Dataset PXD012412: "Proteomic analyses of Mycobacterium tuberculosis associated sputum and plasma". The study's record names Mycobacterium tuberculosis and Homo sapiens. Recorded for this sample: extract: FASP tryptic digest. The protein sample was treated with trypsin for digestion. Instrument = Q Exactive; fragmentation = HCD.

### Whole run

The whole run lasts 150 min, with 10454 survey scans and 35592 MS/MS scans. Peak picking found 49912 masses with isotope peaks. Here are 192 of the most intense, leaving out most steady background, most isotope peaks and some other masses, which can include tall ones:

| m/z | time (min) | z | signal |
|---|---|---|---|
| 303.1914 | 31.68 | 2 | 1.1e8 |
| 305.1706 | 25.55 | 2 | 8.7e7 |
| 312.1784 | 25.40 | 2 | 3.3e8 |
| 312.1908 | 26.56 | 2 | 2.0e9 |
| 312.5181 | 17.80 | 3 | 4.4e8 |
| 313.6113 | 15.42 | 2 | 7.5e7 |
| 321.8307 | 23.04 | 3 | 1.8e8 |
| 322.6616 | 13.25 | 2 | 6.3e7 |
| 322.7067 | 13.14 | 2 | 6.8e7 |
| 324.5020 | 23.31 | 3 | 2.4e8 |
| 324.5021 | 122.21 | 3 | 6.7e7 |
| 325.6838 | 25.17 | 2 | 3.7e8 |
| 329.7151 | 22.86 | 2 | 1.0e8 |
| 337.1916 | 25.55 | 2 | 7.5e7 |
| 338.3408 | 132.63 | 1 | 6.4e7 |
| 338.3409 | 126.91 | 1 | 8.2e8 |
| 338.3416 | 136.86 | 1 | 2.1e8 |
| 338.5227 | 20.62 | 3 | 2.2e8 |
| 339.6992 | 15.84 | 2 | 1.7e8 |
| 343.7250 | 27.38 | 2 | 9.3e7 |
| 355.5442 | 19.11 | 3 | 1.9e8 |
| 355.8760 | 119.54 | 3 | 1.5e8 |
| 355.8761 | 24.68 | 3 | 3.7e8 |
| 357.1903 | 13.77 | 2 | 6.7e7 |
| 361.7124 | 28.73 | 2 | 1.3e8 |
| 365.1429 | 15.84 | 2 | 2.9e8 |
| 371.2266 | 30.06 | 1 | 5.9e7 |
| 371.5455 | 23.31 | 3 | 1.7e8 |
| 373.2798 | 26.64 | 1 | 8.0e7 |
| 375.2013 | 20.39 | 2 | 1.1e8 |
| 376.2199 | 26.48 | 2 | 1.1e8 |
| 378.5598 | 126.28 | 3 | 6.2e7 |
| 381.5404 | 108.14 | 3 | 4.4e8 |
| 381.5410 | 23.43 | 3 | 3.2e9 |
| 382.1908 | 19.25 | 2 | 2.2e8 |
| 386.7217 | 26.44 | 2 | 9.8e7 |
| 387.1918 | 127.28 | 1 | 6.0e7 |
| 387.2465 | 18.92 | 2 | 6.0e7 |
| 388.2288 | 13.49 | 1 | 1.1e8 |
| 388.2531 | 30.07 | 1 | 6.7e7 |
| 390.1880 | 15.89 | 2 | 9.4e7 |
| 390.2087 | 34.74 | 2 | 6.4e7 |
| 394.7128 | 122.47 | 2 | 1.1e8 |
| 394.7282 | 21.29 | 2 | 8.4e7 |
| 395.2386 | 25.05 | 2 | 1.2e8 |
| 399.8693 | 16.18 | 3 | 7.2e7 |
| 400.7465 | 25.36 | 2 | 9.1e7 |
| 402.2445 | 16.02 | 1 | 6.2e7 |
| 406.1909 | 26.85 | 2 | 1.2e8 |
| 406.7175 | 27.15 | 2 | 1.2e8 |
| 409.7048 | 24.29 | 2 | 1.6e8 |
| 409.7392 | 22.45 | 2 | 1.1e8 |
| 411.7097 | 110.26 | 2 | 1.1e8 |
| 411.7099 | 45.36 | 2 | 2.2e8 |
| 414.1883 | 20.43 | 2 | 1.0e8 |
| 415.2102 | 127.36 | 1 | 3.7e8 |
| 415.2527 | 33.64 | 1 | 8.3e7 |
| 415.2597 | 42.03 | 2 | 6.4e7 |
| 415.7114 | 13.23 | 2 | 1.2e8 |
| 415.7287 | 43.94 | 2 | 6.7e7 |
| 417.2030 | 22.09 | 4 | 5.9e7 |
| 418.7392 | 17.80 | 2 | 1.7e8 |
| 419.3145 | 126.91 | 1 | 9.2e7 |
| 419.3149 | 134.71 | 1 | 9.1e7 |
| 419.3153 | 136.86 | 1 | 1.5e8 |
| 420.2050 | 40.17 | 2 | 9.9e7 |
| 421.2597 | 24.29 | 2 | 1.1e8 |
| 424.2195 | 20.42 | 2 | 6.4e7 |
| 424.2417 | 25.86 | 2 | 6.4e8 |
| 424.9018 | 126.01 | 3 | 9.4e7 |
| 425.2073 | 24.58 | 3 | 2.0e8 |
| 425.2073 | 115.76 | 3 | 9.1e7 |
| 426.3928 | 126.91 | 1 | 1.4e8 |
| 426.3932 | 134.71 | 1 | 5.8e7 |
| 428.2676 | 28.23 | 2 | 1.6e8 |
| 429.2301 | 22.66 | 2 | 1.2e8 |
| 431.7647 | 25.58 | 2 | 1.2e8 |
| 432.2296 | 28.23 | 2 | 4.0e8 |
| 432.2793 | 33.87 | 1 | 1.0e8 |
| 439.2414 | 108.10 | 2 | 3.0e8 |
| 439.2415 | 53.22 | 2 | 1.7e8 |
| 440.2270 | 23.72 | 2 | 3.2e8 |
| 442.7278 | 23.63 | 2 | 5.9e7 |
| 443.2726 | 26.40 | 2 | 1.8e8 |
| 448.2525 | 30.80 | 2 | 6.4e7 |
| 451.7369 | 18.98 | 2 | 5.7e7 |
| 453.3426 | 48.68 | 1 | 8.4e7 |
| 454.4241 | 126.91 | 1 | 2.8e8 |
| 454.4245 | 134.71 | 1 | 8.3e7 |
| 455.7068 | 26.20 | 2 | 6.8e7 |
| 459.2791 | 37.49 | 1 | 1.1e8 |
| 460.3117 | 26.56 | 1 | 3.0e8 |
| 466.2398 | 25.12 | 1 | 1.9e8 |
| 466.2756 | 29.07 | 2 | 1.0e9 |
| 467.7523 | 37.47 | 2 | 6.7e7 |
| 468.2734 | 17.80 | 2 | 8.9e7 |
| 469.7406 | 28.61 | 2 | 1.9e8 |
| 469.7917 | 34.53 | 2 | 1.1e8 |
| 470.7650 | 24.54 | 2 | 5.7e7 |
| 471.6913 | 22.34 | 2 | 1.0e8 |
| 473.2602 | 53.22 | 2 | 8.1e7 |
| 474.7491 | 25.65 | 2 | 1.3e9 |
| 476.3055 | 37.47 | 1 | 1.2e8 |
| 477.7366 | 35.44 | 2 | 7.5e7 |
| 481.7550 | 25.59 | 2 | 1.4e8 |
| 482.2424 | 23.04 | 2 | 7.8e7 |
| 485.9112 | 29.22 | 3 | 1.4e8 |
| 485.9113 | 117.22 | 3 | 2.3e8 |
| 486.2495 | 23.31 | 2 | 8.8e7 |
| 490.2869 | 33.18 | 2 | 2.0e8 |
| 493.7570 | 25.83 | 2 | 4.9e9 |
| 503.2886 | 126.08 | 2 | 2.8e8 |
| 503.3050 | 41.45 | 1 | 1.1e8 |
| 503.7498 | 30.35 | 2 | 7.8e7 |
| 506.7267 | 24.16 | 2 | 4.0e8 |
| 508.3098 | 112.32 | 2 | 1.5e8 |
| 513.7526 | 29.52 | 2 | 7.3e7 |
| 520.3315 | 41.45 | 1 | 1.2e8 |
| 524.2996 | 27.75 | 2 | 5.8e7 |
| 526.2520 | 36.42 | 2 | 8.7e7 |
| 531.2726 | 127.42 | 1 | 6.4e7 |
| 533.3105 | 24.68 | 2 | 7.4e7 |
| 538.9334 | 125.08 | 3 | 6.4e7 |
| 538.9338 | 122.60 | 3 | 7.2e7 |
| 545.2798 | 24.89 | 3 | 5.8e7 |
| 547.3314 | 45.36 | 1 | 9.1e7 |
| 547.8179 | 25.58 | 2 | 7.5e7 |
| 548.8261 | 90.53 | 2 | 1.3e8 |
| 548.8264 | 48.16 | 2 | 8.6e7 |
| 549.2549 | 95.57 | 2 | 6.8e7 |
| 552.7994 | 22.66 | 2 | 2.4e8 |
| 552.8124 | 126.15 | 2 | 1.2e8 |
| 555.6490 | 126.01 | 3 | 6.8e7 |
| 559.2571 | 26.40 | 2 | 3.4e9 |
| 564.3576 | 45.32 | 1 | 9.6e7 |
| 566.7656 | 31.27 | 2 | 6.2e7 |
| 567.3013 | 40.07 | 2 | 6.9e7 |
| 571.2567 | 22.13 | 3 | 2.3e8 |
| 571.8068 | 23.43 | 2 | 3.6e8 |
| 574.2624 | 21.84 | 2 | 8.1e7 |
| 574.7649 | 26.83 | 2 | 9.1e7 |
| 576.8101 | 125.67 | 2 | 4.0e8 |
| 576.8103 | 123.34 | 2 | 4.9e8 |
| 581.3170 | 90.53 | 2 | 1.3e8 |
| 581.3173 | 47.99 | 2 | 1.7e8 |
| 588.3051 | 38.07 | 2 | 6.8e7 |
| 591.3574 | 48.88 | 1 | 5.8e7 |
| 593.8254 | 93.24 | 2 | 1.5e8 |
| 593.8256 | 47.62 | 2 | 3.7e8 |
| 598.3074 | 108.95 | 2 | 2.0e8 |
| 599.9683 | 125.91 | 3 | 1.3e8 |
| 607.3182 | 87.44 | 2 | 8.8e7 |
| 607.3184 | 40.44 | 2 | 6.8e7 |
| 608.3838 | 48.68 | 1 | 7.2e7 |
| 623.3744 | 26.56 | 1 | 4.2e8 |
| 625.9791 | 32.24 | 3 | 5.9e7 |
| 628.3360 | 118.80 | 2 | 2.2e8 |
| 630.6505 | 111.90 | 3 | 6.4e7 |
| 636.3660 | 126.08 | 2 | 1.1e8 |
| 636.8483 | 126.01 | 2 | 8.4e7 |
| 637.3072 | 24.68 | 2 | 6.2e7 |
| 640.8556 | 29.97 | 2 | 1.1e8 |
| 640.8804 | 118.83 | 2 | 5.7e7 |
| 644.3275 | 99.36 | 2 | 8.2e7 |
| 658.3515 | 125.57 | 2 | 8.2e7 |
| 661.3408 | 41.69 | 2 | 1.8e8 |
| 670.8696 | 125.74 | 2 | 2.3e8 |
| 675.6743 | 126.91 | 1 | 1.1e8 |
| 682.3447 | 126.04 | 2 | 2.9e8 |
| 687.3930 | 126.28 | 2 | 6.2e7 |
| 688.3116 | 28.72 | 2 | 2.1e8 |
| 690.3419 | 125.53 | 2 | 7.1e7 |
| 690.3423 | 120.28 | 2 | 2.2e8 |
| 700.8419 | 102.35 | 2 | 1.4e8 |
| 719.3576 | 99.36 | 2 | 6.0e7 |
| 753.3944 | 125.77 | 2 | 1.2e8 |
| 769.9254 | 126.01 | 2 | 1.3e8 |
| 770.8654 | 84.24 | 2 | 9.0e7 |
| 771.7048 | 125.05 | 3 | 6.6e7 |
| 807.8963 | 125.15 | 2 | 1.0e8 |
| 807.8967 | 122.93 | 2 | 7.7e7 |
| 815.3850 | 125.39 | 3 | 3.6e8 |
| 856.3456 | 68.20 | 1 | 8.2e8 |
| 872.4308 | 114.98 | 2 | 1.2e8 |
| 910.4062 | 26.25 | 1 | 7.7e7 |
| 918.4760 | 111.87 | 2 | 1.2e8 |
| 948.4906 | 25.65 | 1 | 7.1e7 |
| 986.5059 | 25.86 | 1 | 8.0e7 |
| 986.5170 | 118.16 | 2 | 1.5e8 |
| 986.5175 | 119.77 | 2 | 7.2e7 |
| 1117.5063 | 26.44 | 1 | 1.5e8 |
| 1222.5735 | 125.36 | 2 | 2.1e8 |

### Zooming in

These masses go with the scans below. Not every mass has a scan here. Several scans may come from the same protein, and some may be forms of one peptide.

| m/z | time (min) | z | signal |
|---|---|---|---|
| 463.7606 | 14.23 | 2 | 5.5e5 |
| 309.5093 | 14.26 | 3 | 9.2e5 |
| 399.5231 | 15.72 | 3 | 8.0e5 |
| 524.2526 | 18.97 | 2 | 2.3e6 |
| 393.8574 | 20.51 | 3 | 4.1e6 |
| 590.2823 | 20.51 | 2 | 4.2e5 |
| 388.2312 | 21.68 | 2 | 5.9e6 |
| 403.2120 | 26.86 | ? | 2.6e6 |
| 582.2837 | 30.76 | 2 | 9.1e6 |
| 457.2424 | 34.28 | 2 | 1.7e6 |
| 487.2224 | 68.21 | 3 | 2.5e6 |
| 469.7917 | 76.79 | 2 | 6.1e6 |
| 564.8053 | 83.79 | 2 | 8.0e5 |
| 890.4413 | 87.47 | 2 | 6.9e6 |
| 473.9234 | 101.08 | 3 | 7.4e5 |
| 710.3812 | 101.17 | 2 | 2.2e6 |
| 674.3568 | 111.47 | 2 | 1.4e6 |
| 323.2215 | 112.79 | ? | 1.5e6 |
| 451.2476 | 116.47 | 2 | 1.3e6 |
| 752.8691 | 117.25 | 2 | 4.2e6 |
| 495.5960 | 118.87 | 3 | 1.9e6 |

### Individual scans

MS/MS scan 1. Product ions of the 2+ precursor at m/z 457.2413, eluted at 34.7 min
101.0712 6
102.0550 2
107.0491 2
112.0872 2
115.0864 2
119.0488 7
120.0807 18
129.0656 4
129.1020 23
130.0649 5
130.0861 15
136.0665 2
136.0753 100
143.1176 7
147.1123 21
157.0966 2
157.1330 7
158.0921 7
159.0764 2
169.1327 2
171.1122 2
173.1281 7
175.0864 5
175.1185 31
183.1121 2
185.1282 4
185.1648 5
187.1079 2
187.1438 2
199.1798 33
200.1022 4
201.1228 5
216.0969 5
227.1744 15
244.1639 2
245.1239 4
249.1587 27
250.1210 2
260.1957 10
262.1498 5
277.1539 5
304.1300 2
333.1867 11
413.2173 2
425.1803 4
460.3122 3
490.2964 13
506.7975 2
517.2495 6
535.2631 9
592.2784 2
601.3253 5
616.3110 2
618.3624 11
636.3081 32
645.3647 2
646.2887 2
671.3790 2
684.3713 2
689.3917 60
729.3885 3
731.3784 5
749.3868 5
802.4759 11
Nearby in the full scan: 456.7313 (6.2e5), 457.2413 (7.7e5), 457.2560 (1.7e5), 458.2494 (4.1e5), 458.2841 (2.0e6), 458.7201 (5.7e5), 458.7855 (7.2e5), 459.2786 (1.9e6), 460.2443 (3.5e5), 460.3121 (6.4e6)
ID: AGTNYFIK 45%
From: Cystatin-B (CSTB, P04080), if the peptide is right
Peak annotations:
101.0712	a2
120.0807	immonium F
129.0656	b2
129.1020	y1-H2O
130.0861	y1-NH3
136.0753	immonium Y
147.1123	y1
260.1957	y2
277.1539	y4-NH3++
413.2173	y7-NH3++
425.1803	internal-NYF
684.3713	y5

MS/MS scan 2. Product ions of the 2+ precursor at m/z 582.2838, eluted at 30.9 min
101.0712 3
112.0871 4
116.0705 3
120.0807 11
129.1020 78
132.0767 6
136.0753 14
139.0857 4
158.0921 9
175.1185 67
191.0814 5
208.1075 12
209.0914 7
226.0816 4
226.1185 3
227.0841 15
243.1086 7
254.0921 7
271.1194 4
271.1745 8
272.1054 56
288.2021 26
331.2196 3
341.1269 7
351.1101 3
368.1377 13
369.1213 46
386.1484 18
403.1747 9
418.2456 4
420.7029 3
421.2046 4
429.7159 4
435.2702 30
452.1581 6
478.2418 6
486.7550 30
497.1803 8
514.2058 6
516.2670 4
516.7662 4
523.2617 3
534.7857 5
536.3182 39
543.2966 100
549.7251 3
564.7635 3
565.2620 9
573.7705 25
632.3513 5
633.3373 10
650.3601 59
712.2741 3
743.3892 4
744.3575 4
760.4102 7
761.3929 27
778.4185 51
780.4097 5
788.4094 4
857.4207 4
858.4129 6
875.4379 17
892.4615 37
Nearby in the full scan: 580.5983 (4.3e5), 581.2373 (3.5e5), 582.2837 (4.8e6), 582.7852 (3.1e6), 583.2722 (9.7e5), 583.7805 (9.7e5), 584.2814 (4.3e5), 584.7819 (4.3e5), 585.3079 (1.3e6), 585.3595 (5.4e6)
ID: C(pyrocam)KNQNTFLR 75%
From: Eosinophil cationic protein (RNASE3, P12724), if the peptide is right
Peak annotations:
101.0712	immonium Q
112.0871	immonium R-NH3
120.0807	immonium F
158.0921	y1-NH3
175.1185	y1
243.1086	internal-NQ
254.0921	b2-H2O
271.1745	y2-NH3
272.1054	b2
288.2021	y2
368.1377	b3-H2O
369.1213	b3-NH3
386.1484	b3
418.2456	y3-NH3
435.2702	y3
497.1803	b4-NH3
514.2058	b4
536.3182	y4
573.7705	parent-NH3++
632.3513	y5-H2O
633.3373	y5-NH3
650.3601	y5
712.2741	b6-NH3
760.4102	y6-H2O
761.3929	y6-NH3
778.4185	y6
875.4379	y7-NH3
892.4615	y7

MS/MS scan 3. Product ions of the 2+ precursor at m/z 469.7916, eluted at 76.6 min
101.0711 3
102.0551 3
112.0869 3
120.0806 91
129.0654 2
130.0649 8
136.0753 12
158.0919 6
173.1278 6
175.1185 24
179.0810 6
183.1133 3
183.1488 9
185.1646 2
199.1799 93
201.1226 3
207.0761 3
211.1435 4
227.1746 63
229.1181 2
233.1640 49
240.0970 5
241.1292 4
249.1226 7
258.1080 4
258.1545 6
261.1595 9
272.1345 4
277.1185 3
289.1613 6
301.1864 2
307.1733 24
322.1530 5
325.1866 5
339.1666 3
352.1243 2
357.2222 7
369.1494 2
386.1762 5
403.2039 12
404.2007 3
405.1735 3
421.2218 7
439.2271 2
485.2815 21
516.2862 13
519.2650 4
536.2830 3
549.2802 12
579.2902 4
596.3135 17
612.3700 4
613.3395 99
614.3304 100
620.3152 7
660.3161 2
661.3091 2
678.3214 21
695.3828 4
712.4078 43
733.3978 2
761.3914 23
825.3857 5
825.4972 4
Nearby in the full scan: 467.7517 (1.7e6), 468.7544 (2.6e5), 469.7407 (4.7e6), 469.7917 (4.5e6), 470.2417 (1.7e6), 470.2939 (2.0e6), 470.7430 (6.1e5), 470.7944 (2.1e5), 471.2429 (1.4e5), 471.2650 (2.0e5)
ID: IIVPLNNR 99%
From: Immunoglobulin J chain (JCHAIN, P01591)
Peak annotations:
112.0869	immonium R-NH3
158.0919	y1-NH3
175.1185	y1
183.1488	internal-PL-CO
199.1799	a2
211.1435	internal-PL
227.1746	b2
272.1345	y2-NH3
289.1613	y2
307.1733	y5++
325.1866	internal-PLN
386.1762	y3-NH3
403.2039	y3
439.2271	internal-PLNN
516.2862	y4
596.3135	y5-NH3
613.3395	y5
695.3828	y6-NH3
712.4078	y6
825.4972	y7

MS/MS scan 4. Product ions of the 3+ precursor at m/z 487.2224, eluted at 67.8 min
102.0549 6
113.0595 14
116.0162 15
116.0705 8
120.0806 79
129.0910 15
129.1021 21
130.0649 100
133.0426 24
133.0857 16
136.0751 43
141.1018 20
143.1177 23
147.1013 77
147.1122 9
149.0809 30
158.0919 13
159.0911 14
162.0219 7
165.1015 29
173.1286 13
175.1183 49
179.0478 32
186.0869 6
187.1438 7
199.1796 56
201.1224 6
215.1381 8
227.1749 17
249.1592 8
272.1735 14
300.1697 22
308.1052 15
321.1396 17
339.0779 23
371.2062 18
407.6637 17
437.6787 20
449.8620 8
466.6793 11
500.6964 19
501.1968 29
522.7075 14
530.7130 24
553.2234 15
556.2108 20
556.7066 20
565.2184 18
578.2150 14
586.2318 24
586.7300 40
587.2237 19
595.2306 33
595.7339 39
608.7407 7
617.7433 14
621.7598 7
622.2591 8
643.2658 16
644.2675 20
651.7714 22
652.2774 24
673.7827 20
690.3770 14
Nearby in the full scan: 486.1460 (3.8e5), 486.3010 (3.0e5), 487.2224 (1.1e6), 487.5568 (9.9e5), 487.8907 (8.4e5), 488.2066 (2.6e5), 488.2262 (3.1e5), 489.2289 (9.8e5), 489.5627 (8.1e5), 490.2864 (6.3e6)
ID: no peptide assigned

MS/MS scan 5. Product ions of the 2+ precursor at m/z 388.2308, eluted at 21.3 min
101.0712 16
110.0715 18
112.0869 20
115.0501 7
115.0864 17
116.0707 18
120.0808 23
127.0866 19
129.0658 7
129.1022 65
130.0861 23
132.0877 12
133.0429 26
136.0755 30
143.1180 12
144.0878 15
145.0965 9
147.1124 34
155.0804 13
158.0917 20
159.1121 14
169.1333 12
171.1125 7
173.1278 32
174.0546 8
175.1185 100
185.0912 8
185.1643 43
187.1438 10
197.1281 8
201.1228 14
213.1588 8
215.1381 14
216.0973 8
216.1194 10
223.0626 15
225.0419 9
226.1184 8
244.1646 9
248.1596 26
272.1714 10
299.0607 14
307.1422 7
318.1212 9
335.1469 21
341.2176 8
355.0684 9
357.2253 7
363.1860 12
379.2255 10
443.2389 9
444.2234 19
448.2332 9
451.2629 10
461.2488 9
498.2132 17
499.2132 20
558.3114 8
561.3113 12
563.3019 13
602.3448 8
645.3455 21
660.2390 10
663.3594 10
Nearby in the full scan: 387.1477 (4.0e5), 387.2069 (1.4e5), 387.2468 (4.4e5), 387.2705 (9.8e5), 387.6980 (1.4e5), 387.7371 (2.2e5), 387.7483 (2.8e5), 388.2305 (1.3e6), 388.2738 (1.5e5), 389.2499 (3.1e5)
ID: LVLSSEK 40%; alternatively VITVDTK 5%
More than one peptide fits the precursor and some of the fragments.
Peak annotations, assuming the first:
129.1022	y1-H2O
130.0861	y1-NH3
147.1124	y1
185.1643	a2
213.1588	b2
363.1860	y3
379.2255	parent-H2O++
563.3019	y5
645.3455	y6-NH3

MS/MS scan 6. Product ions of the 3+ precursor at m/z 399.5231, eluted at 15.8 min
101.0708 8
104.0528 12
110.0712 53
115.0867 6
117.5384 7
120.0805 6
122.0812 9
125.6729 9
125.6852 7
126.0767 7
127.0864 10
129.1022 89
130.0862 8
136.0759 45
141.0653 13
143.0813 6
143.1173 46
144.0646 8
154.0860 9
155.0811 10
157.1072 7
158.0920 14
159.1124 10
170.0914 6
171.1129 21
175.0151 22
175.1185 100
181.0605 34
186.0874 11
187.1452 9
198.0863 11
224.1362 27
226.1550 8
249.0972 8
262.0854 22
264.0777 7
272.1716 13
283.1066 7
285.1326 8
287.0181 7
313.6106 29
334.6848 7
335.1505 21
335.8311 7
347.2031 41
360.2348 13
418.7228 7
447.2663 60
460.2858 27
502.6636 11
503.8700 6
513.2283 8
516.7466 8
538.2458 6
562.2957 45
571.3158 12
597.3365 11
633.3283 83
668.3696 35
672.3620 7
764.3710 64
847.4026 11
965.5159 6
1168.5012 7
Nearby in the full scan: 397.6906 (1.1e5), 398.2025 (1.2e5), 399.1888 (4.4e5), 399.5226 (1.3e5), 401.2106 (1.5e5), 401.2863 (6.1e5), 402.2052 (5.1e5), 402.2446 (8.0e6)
ID: VANM(ox)MADSGKR selected as M+1 98%
From: Phospholipase B-like 1 (PLBD1, Q6P4A8)
Peak annotations:
104.0528	immonium M
143.1173	a2
157.1072	y1-H2O
158.0920	y1-NH3
171.1129	b2
175.1185	y1
224.1362	y4++
360.2348	y3
447.2663	y4
513.2283	y9++
562.2957	y5
633.3283	y6
764.3710	y7
847.4026	y8-CH4SO

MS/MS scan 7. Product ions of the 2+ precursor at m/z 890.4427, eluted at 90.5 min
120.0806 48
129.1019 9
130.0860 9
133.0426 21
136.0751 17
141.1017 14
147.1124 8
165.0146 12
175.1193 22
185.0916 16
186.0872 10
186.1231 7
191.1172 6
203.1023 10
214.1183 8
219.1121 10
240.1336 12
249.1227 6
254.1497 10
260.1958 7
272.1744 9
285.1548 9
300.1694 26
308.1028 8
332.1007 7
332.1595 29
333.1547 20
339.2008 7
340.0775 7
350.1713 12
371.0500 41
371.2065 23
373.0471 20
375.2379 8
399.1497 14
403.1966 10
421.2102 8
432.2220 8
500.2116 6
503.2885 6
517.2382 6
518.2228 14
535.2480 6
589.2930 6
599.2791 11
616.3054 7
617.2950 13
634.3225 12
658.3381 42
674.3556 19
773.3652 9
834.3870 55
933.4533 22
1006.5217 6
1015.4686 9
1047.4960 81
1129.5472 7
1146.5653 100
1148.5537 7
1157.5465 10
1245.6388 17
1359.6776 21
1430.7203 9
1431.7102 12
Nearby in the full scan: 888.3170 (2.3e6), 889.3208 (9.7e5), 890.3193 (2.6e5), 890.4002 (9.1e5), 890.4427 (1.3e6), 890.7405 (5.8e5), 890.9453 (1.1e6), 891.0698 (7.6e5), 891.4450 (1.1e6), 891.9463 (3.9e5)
ID: TTFANVVNVC(cam)GNQSIR 99%
From: Eosinophil cationic protein (RNASE3, P12724)
Peak annotations:
120.0806	immonium F
133.0426	immonium C(cam)
175.1193	y1
185.0916	b2-H2O
186.0872	internal-AN
186.1231	internal-NV-CO
191.1172	internal-FA-CO
203.1023	b2
214.1183	internal-NV
219.1121	internal-FA
249.1227	internal-TF
285.1548	internal-ANV
332.1007	internal-C(cam)GN
332.1595	b3-H2O
333.1547	internal-FAN
350.1713	b3
375.2379	y3
403.1966	b4-H2O
421.2102	b4
432.2220	internal-FANV
503.2885	y4
517.2382	b5-H2O
518.2228	b5-NH3
535.2480	b5
616.3054	b6-H2O
617.2950	b6-NH3
634.3225	b6
674.3556	y6
834.3870	y7
933.4533	y8
1047.4960	y9
1129.5472	y10-NH3
1146.5653	y10
1245.6388	y11
1359.6776	y12
1430.7203	y13

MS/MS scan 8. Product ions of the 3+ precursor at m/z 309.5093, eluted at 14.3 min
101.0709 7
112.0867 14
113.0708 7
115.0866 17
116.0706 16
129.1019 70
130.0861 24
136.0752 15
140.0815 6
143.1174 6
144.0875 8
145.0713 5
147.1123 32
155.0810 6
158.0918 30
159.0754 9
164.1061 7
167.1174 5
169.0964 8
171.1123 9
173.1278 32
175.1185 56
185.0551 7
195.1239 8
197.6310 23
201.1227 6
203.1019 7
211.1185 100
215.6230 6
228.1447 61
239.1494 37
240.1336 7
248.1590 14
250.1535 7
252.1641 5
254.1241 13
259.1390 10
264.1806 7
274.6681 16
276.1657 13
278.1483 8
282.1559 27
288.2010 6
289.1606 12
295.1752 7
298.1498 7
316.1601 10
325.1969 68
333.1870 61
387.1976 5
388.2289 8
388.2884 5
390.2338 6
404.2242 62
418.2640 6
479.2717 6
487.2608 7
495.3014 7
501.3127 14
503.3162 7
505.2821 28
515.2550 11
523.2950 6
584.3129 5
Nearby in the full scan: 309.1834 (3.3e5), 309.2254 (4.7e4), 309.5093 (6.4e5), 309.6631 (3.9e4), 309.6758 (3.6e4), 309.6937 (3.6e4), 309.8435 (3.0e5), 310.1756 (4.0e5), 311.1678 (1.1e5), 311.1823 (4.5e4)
ID: ARPPTAGTR 99%
From: Serine protease 57 (PRSS57, Q6UWY2)
Peak annotations:
112.0867	immonium R-NH3
158.0918	y1-NH3
159.0754	internal-GT
175.1185	y1
211.1185	b2-NH3
228.1447	b2
259.1390	y2-NH3
276.1657	y2
289.1606	b6-NH3++
316.1601	y3-NH3
325.1969	b3
333.1870	y3
387.1976	y4-NH3
404.2242	y4
487.2608	y5-H2O
495.3014	a5
523.2950	b5
584.3129	y6-H2O

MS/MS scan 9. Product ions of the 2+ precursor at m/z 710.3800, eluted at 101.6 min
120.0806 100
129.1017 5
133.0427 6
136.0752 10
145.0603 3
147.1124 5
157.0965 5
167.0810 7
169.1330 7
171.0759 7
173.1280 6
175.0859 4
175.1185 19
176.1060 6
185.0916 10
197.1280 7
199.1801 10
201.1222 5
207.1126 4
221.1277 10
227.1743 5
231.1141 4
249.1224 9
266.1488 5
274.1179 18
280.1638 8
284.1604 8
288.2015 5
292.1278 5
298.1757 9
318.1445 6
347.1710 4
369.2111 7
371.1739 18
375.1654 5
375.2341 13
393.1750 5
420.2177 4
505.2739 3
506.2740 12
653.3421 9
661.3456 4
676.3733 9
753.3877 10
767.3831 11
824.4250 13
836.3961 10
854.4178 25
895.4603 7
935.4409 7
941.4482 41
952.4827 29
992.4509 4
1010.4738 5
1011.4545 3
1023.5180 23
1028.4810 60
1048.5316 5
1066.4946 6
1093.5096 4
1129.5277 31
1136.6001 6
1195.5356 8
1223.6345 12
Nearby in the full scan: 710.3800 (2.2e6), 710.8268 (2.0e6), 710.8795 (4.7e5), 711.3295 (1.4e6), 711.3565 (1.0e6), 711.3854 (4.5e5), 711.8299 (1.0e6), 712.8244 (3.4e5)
ID: VPSLAGAAGYISSAR 99%
From: Keratin, type I cuticular Ha6 (KRT36, O76013) (or a close relative), a common contaminant
Peak annotations:
136.0752	immonium Y
169.1330	a2
175.1185	y1
197.1280	b2
266.1488	b3-H2O
280.1638	internal-PSL-H2O
284.1604	b3
298.1757	internal-PSL
369.2111	internal-PSLA
420.2177	y4
753.3877	y7
824.4250	y8
895.4603	y9
952.4827	y10
1023.5180	y11
1136.6001	y12
1223.6345	y13
Likely co-fragmented peptide: GSFTSSSNFMSIR/2 at m/z 710.83, with b2 145.0603, y2 288.2015, b3 292.1278, y3 375.2341, b4 393.1750, y4 506.2740, y5 653.3421, y6 767.3831, y7 854.4178, y8 941.4482, y9 1028.4810, y10 1129.5277

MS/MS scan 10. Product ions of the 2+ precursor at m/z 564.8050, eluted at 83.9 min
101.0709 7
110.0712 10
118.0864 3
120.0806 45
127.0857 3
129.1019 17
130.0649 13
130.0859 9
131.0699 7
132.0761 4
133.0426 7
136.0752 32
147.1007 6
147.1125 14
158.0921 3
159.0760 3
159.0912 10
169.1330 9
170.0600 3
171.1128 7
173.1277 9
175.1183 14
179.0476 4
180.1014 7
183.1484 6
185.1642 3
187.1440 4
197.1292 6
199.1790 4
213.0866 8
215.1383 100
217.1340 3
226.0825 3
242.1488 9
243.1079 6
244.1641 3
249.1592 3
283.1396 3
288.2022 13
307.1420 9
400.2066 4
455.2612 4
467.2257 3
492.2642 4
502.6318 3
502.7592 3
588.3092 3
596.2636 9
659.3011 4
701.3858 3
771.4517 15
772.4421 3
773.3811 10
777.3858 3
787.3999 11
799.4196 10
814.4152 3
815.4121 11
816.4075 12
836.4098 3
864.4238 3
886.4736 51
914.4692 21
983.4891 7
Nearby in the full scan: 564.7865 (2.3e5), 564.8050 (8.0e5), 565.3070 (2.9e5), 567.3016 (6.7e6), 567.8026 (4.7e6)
ID: DSPRYPVVPV 30%
From: Eosinophil cationic protein (RNASE3, P12724), if the peptide is right
Peak annotations:
118.0864	y1
136.0752	immonium Y
197.1292	y2-H2O
215.1383	y2
455.2612	y8-NH3++
815.4121	b7
886.4736	a8
914.4692	b8

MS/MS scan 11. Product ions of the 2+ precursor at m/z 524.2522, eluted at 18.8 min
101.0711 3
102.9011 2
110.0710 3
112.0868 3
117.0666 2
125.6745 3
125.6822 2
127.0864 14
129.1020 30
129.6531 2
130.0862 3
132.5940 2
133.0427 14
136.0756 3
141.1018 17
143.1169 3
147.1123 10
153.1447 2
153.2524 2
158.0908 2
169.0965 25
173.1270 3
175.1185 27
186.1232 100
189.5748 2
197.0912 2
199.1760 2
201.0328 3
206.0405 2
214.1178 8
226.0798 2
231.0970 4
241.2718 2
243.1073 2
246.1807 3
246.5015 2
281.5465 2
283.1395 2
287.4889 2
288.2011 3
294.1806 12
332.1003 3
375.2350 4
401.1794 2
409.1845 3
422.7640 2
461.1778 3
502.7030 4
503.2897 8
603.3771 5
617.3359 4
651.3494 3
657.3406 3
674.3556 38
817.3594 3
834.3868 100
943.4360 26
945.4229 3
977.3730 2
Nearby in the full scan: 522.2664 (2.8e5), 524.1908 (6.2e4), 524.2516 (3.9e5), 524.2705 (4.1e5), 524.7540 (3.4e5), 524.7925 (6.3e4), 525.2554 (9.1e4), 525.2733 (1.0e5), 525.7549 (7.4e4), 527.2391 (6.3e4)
Against scan 7, this peptide measures about 732.38 Da lighter. The peaks in common include that scan's y1, y3, y4, y6 and y7.
ID: NVC(cam)GNQSIR 99%
From: Eosinophil cationic protein (RNASE3, P12724)
Peak annotations:
101.0711	immonium Q
112.0868	immonium R-NH3
133.0427	immonium C(cam)
158.0908	y1-NH3
175.1185	y1
186.1232	a2
197.0912	b2-NH3
214.1178	b2
243.1073	internal-NQ
288.2011	y2
332.1003	internal-C(cam)GN
375.2350	y3
409.1845	y7-NH3++
503.2897	y4
617.3359	y5
674.3556	y6
817.3594	y7-NH3
834.3868	y7

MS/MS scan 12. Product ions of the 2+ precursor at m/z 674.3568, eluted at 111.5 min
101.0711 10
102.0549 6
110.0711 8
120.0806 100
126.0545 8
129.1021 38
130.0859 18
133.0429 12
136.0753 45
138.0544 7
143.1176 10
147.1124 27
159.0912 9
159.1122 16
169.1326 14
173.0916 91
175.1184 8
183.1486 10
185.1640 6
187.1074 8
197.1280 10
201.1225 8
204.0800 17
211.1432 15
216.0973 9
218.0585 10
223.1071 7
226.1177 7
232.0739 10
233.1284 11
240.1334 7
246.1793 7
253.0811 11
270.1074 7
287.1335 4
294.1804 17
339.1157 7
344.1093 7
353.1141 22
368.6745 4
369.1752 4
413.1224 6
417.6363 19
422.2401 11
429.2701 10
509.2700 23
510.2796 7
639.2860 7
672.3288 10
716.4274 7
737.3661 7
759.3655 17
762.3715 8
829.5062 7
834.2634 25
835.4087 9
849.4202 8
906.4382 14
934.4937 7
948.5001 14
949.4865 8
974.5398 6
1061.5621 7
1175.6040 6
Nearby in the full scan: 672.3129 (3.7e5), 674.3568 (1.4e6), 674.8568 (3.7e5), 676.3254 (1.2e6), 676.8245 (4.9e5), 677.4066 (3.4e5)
ID: VPLLHC(cam)DLINPG 60%
From: Eosinophil cationic protein (RNASE3, P12724), if the peptide is right
Peak annotations:
110.0711	immonium H
133.0429	immonium C(cam)
169.1326	a2
173.0916	y2
197.1280	b2
270.1074	y3-NH3
287.1335	y3
835.4087	b7
948.5001	b8
1061.5621	b9
1175.6040	b10

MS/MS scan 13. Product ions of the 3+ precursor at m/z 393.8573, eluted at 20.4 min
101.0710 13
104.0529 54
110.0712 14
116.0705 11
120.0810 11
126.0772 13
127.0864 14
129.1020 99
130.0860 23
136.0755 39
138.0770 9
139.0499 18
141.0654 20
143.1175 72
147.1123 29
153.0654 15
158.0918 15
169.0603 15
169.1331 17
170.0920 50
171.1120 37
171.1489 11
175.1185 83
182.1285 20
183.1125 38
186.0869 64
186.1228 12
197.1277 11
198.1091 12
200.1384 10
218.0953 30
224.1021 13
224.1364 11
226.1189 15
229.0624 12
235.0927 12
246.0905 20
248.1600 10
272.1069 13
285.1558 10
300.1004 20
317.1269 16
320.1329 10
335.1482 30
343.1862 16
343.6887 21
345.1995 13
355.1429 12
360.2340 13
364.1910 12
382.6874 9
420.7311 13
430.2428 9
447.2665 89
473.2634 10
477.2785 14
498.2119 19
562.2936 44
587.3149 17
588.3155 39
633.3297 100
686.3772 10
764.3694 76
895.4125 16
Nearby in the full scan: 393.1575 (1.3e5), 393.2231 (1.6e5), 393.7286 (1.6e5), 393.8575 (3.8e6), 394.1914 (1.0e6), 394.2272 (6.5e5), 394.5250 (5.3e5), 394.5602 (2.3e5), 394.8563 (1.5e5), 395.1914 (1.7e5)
ID: VANMMADSGKR 99%
From: Phospholipase B-like 1 (PLBD1, Q6P4A8)
Peak annotations:
104.0529	immonium M
143.1175	a2
158.0918	y1-NH3
171.1120	b2
175.1185	y1
224.1364	y4++
285.1558	b3
317.1269	internal-ANM
360.2340	y3
382.6874	y7++
430.2428	y4-NH3
447.2665	y4
562.2936	y5
633.3297	y6
764.3694	y7
895.4125	y8

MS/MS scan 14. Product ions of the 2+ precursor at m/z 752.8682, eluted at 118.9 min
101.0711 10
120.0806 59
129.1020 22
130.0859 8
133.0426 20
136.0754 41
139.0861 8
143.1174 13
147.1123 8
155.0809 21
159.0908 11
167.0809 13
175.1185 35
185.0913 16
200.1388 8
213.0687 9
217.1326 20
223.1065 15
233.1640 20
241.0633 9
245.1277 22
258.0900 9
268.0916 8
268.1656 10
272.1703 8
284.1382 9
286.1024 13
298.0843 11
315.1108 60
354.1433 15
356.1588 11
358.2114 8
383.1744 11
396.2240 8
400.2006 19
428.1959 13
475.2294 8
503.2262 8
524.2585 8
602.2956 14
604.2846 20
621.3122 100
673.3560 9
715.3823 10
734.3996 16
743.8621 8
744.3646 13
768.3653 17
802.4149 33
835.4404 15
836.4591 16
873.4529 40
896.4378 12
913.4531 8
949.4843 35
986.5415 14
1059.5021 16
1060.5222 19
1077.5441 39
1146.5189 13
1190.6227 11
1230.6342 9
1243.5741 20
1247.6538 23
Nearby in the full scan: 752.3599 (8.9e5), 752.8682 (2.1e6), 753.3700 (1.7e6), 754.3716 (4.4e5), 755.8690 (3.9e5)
ID: C(cam)PGLQNTIPWYR 99%
From: IgGFc-binding protein (FCGBP, Q9Y6R7)
Peak annotations:
101.0711	immonium Q
133.0426	a1
136.0754	immonium Y
155.0809	internal-PG
159.0908	immonium W
175.1185	y1
258.0900	b2
268.1656	internal-PGL
284.1382	internal-PW
315.1108	b3
396.2240	internal-PGLQ
400.2006	a4
428.1959	b4
524.2585	y3
604.2846	y4-NH3
621.3122	y4
734.3996	y5
743.8621	parent-H2O++
744.3646	parent-NH3++
835.4404	y6
949.4843	y7
1060.5222	y8-NH3
1077.5441	y8
1190.6227	y9
1230.6342	y10-NH3
1247.6538	y10

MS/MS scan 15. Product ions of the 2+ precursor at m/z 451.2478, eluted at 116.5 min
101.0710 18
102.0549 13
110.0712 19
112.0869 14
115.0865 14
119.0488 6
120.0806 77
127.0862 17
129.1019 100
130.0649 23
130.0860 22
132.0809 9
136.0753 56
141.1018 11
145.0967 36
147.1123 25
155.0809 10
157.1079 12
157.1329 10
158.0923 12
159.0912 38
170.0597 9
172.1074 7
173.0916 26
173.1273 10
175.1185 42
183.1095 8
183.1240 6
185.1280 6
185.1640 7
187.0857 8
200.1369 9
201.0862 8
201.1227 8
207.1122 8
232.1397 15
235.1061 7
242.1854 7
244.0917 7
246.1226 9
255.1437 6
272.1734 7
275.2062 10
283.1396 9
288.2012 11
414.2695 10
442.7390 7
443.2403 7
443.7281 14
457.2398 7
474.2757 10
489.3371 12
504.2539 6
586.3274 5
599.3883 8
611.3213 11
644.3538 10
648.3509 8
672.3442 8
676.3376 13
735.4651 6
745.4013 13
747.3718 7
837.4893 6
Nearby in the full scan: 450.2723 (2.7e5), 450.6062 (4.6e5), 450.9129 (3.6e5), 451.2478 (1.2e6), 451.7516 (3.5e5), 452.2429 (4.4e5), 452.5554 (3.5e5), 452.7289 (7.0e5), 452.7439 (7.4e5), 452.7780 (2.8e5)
ID: GVWVN(deam)GLR 30%
From: IgGFc-binding protein (FCGBP, Q9Y6R7), if the peptide is right
Peak annotations:
112.0869	immonium R-NH3
129.1019	a2
157.1079	y1-H2O
158.0923	y1-NH3
159.0912	immonium W
175.1185	y1
288.2012	y2
442.7390	parent-NH3++
443.2403	parent-NH3++ isotope
745.4013	y6

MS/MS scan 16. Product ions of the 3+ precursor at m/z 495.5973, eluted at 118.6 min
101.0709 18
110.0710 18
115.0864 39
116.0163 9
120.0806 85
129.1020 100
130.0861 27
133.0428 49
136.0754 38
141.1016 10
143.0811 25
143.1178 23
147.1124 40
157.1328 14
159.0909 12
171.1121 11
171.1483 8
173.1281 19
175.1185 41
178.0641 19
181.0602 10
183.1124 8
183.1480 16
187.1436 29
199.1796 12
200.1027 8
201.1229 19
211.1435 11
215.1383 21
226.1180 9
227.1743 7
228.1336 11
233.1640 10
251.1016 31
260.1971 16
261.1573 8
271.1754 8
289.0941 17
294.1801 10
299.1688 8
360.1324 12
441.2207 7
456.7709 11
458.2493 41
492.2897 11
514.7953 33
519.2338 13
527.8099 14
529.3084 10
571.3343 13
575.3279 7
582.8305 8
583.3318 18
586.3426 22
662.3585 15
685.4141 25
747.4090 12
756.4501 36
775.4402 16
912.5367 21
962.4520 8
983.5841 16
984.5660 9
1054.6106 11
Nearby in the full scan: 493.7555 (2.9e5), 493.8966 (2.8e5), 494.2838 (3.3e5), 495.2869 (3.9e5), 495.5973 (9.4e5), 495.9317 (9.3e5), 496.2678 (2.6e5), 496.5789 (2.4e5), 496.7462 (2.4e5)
ID: AAC(cam)QAAGVAVKPWR 99%
From: IgGFc-binding protein (FCGBP, Q9Y6R7)
Peak annotations:
101.0709	immonium Q
115.0864	a2
133.0428	immonium C(cam)
143.0811	b2
159.0909	immonium W
175.1185	y1
200.1027	internal-AAG
228.1336	internal-AGV
299.1688	internal-AAGV
360.1324	internal-AC(cam)Q
441.2207	y3-NH3
456.7709	y8++
458.2493	y3
492.2897	y9++
527.8099	y10++
583.3318	y11-NH3++
586.3426	y4
685.4141	y5
756.4501	y6
912.5367	y8
983.5841	y9
1054.6106	y10

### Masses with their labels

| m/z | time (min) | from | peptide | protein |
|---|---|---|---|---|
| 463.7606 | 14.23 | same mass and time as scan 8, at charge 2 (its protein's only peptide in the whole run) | ARPPTAGTR | PRSS57 (rests on one peptide) |
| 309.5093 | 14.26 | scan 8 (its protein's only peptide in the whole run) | ARPPTAGTR | PRSS57 (rests on one peptide) |
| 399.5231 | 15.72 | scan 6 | VANM(ox)MADSGKR selected as M+1 | PLBD1 |
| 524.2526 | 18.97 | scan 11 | NVC(cam)GNQSIR | RNASE3 |
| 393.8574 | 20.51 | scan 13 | VANMMADSGKR | PLBD1 |
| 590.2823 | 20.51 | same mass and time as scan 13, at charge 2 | VANMMADSGKR | PLBD1 |
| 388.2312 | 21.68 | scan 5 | LVLSSEK (only a guess) | - |
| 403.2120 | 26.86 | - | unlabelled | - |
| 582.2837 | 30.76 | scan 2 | C(pyrocam)KNQNTFLR (uncertain) | RNASE3, if the peptide is right |
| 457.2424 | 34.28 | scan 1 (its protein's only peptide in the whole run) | AGTNYFIK (only a guess) | CSTB, if the peptide is right (rests on one peptide) |
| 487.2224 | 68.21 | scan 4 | unlabelled | - |
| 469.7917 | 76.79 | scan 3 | IIVPLNNR | JCHAIN |
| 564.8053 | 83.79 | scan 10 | DSPRYPVVPV (only a guess) | RNASE3, if the peptide is right |
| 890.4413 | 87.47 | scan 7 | TTFANVVNVC(cam)GNQSIR | RNASE3 |
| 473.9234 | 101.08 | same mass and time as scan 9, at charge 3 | VPSLAGAAGYISSAR | KRT36 (or a close relative), a contaminant |
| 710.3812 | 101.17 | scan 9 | VPSLAGAAGYISSAR | KRT36 (or a close relative), a contaminant |
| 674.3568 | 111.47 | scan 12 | VPLLHC(cam)DLINPG (uncertain) | RNASE3, if the peptide is right |
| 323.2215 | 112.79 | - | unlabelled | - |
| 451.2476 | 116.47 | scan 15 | GVWVN(deam)GLR (only a guess) | FCGBP, if the peptide is right |
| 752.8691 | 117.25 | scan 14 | C(cam)PGLQNTIPWYR | FCGBP |
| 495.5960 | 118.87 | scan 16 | AAC(cam)QAAGVAVKPWR | FCGBP |

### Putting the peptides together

- Scans 7 and 11: 2 peptides of Eosinophil cationic protein (RNASE3, P12724). These scans cover residues 73-88 of its 160 residues. Scans 2, 10 and 12 may belong here too.
- Scans 14 and 16: 2 peptides of IgGFc-binding protein (FCGBP, Q9Y6R7). These scans cover residues 5099-5112 and 5265-5276 of its 5405 residues. Scan 15 may belong here too.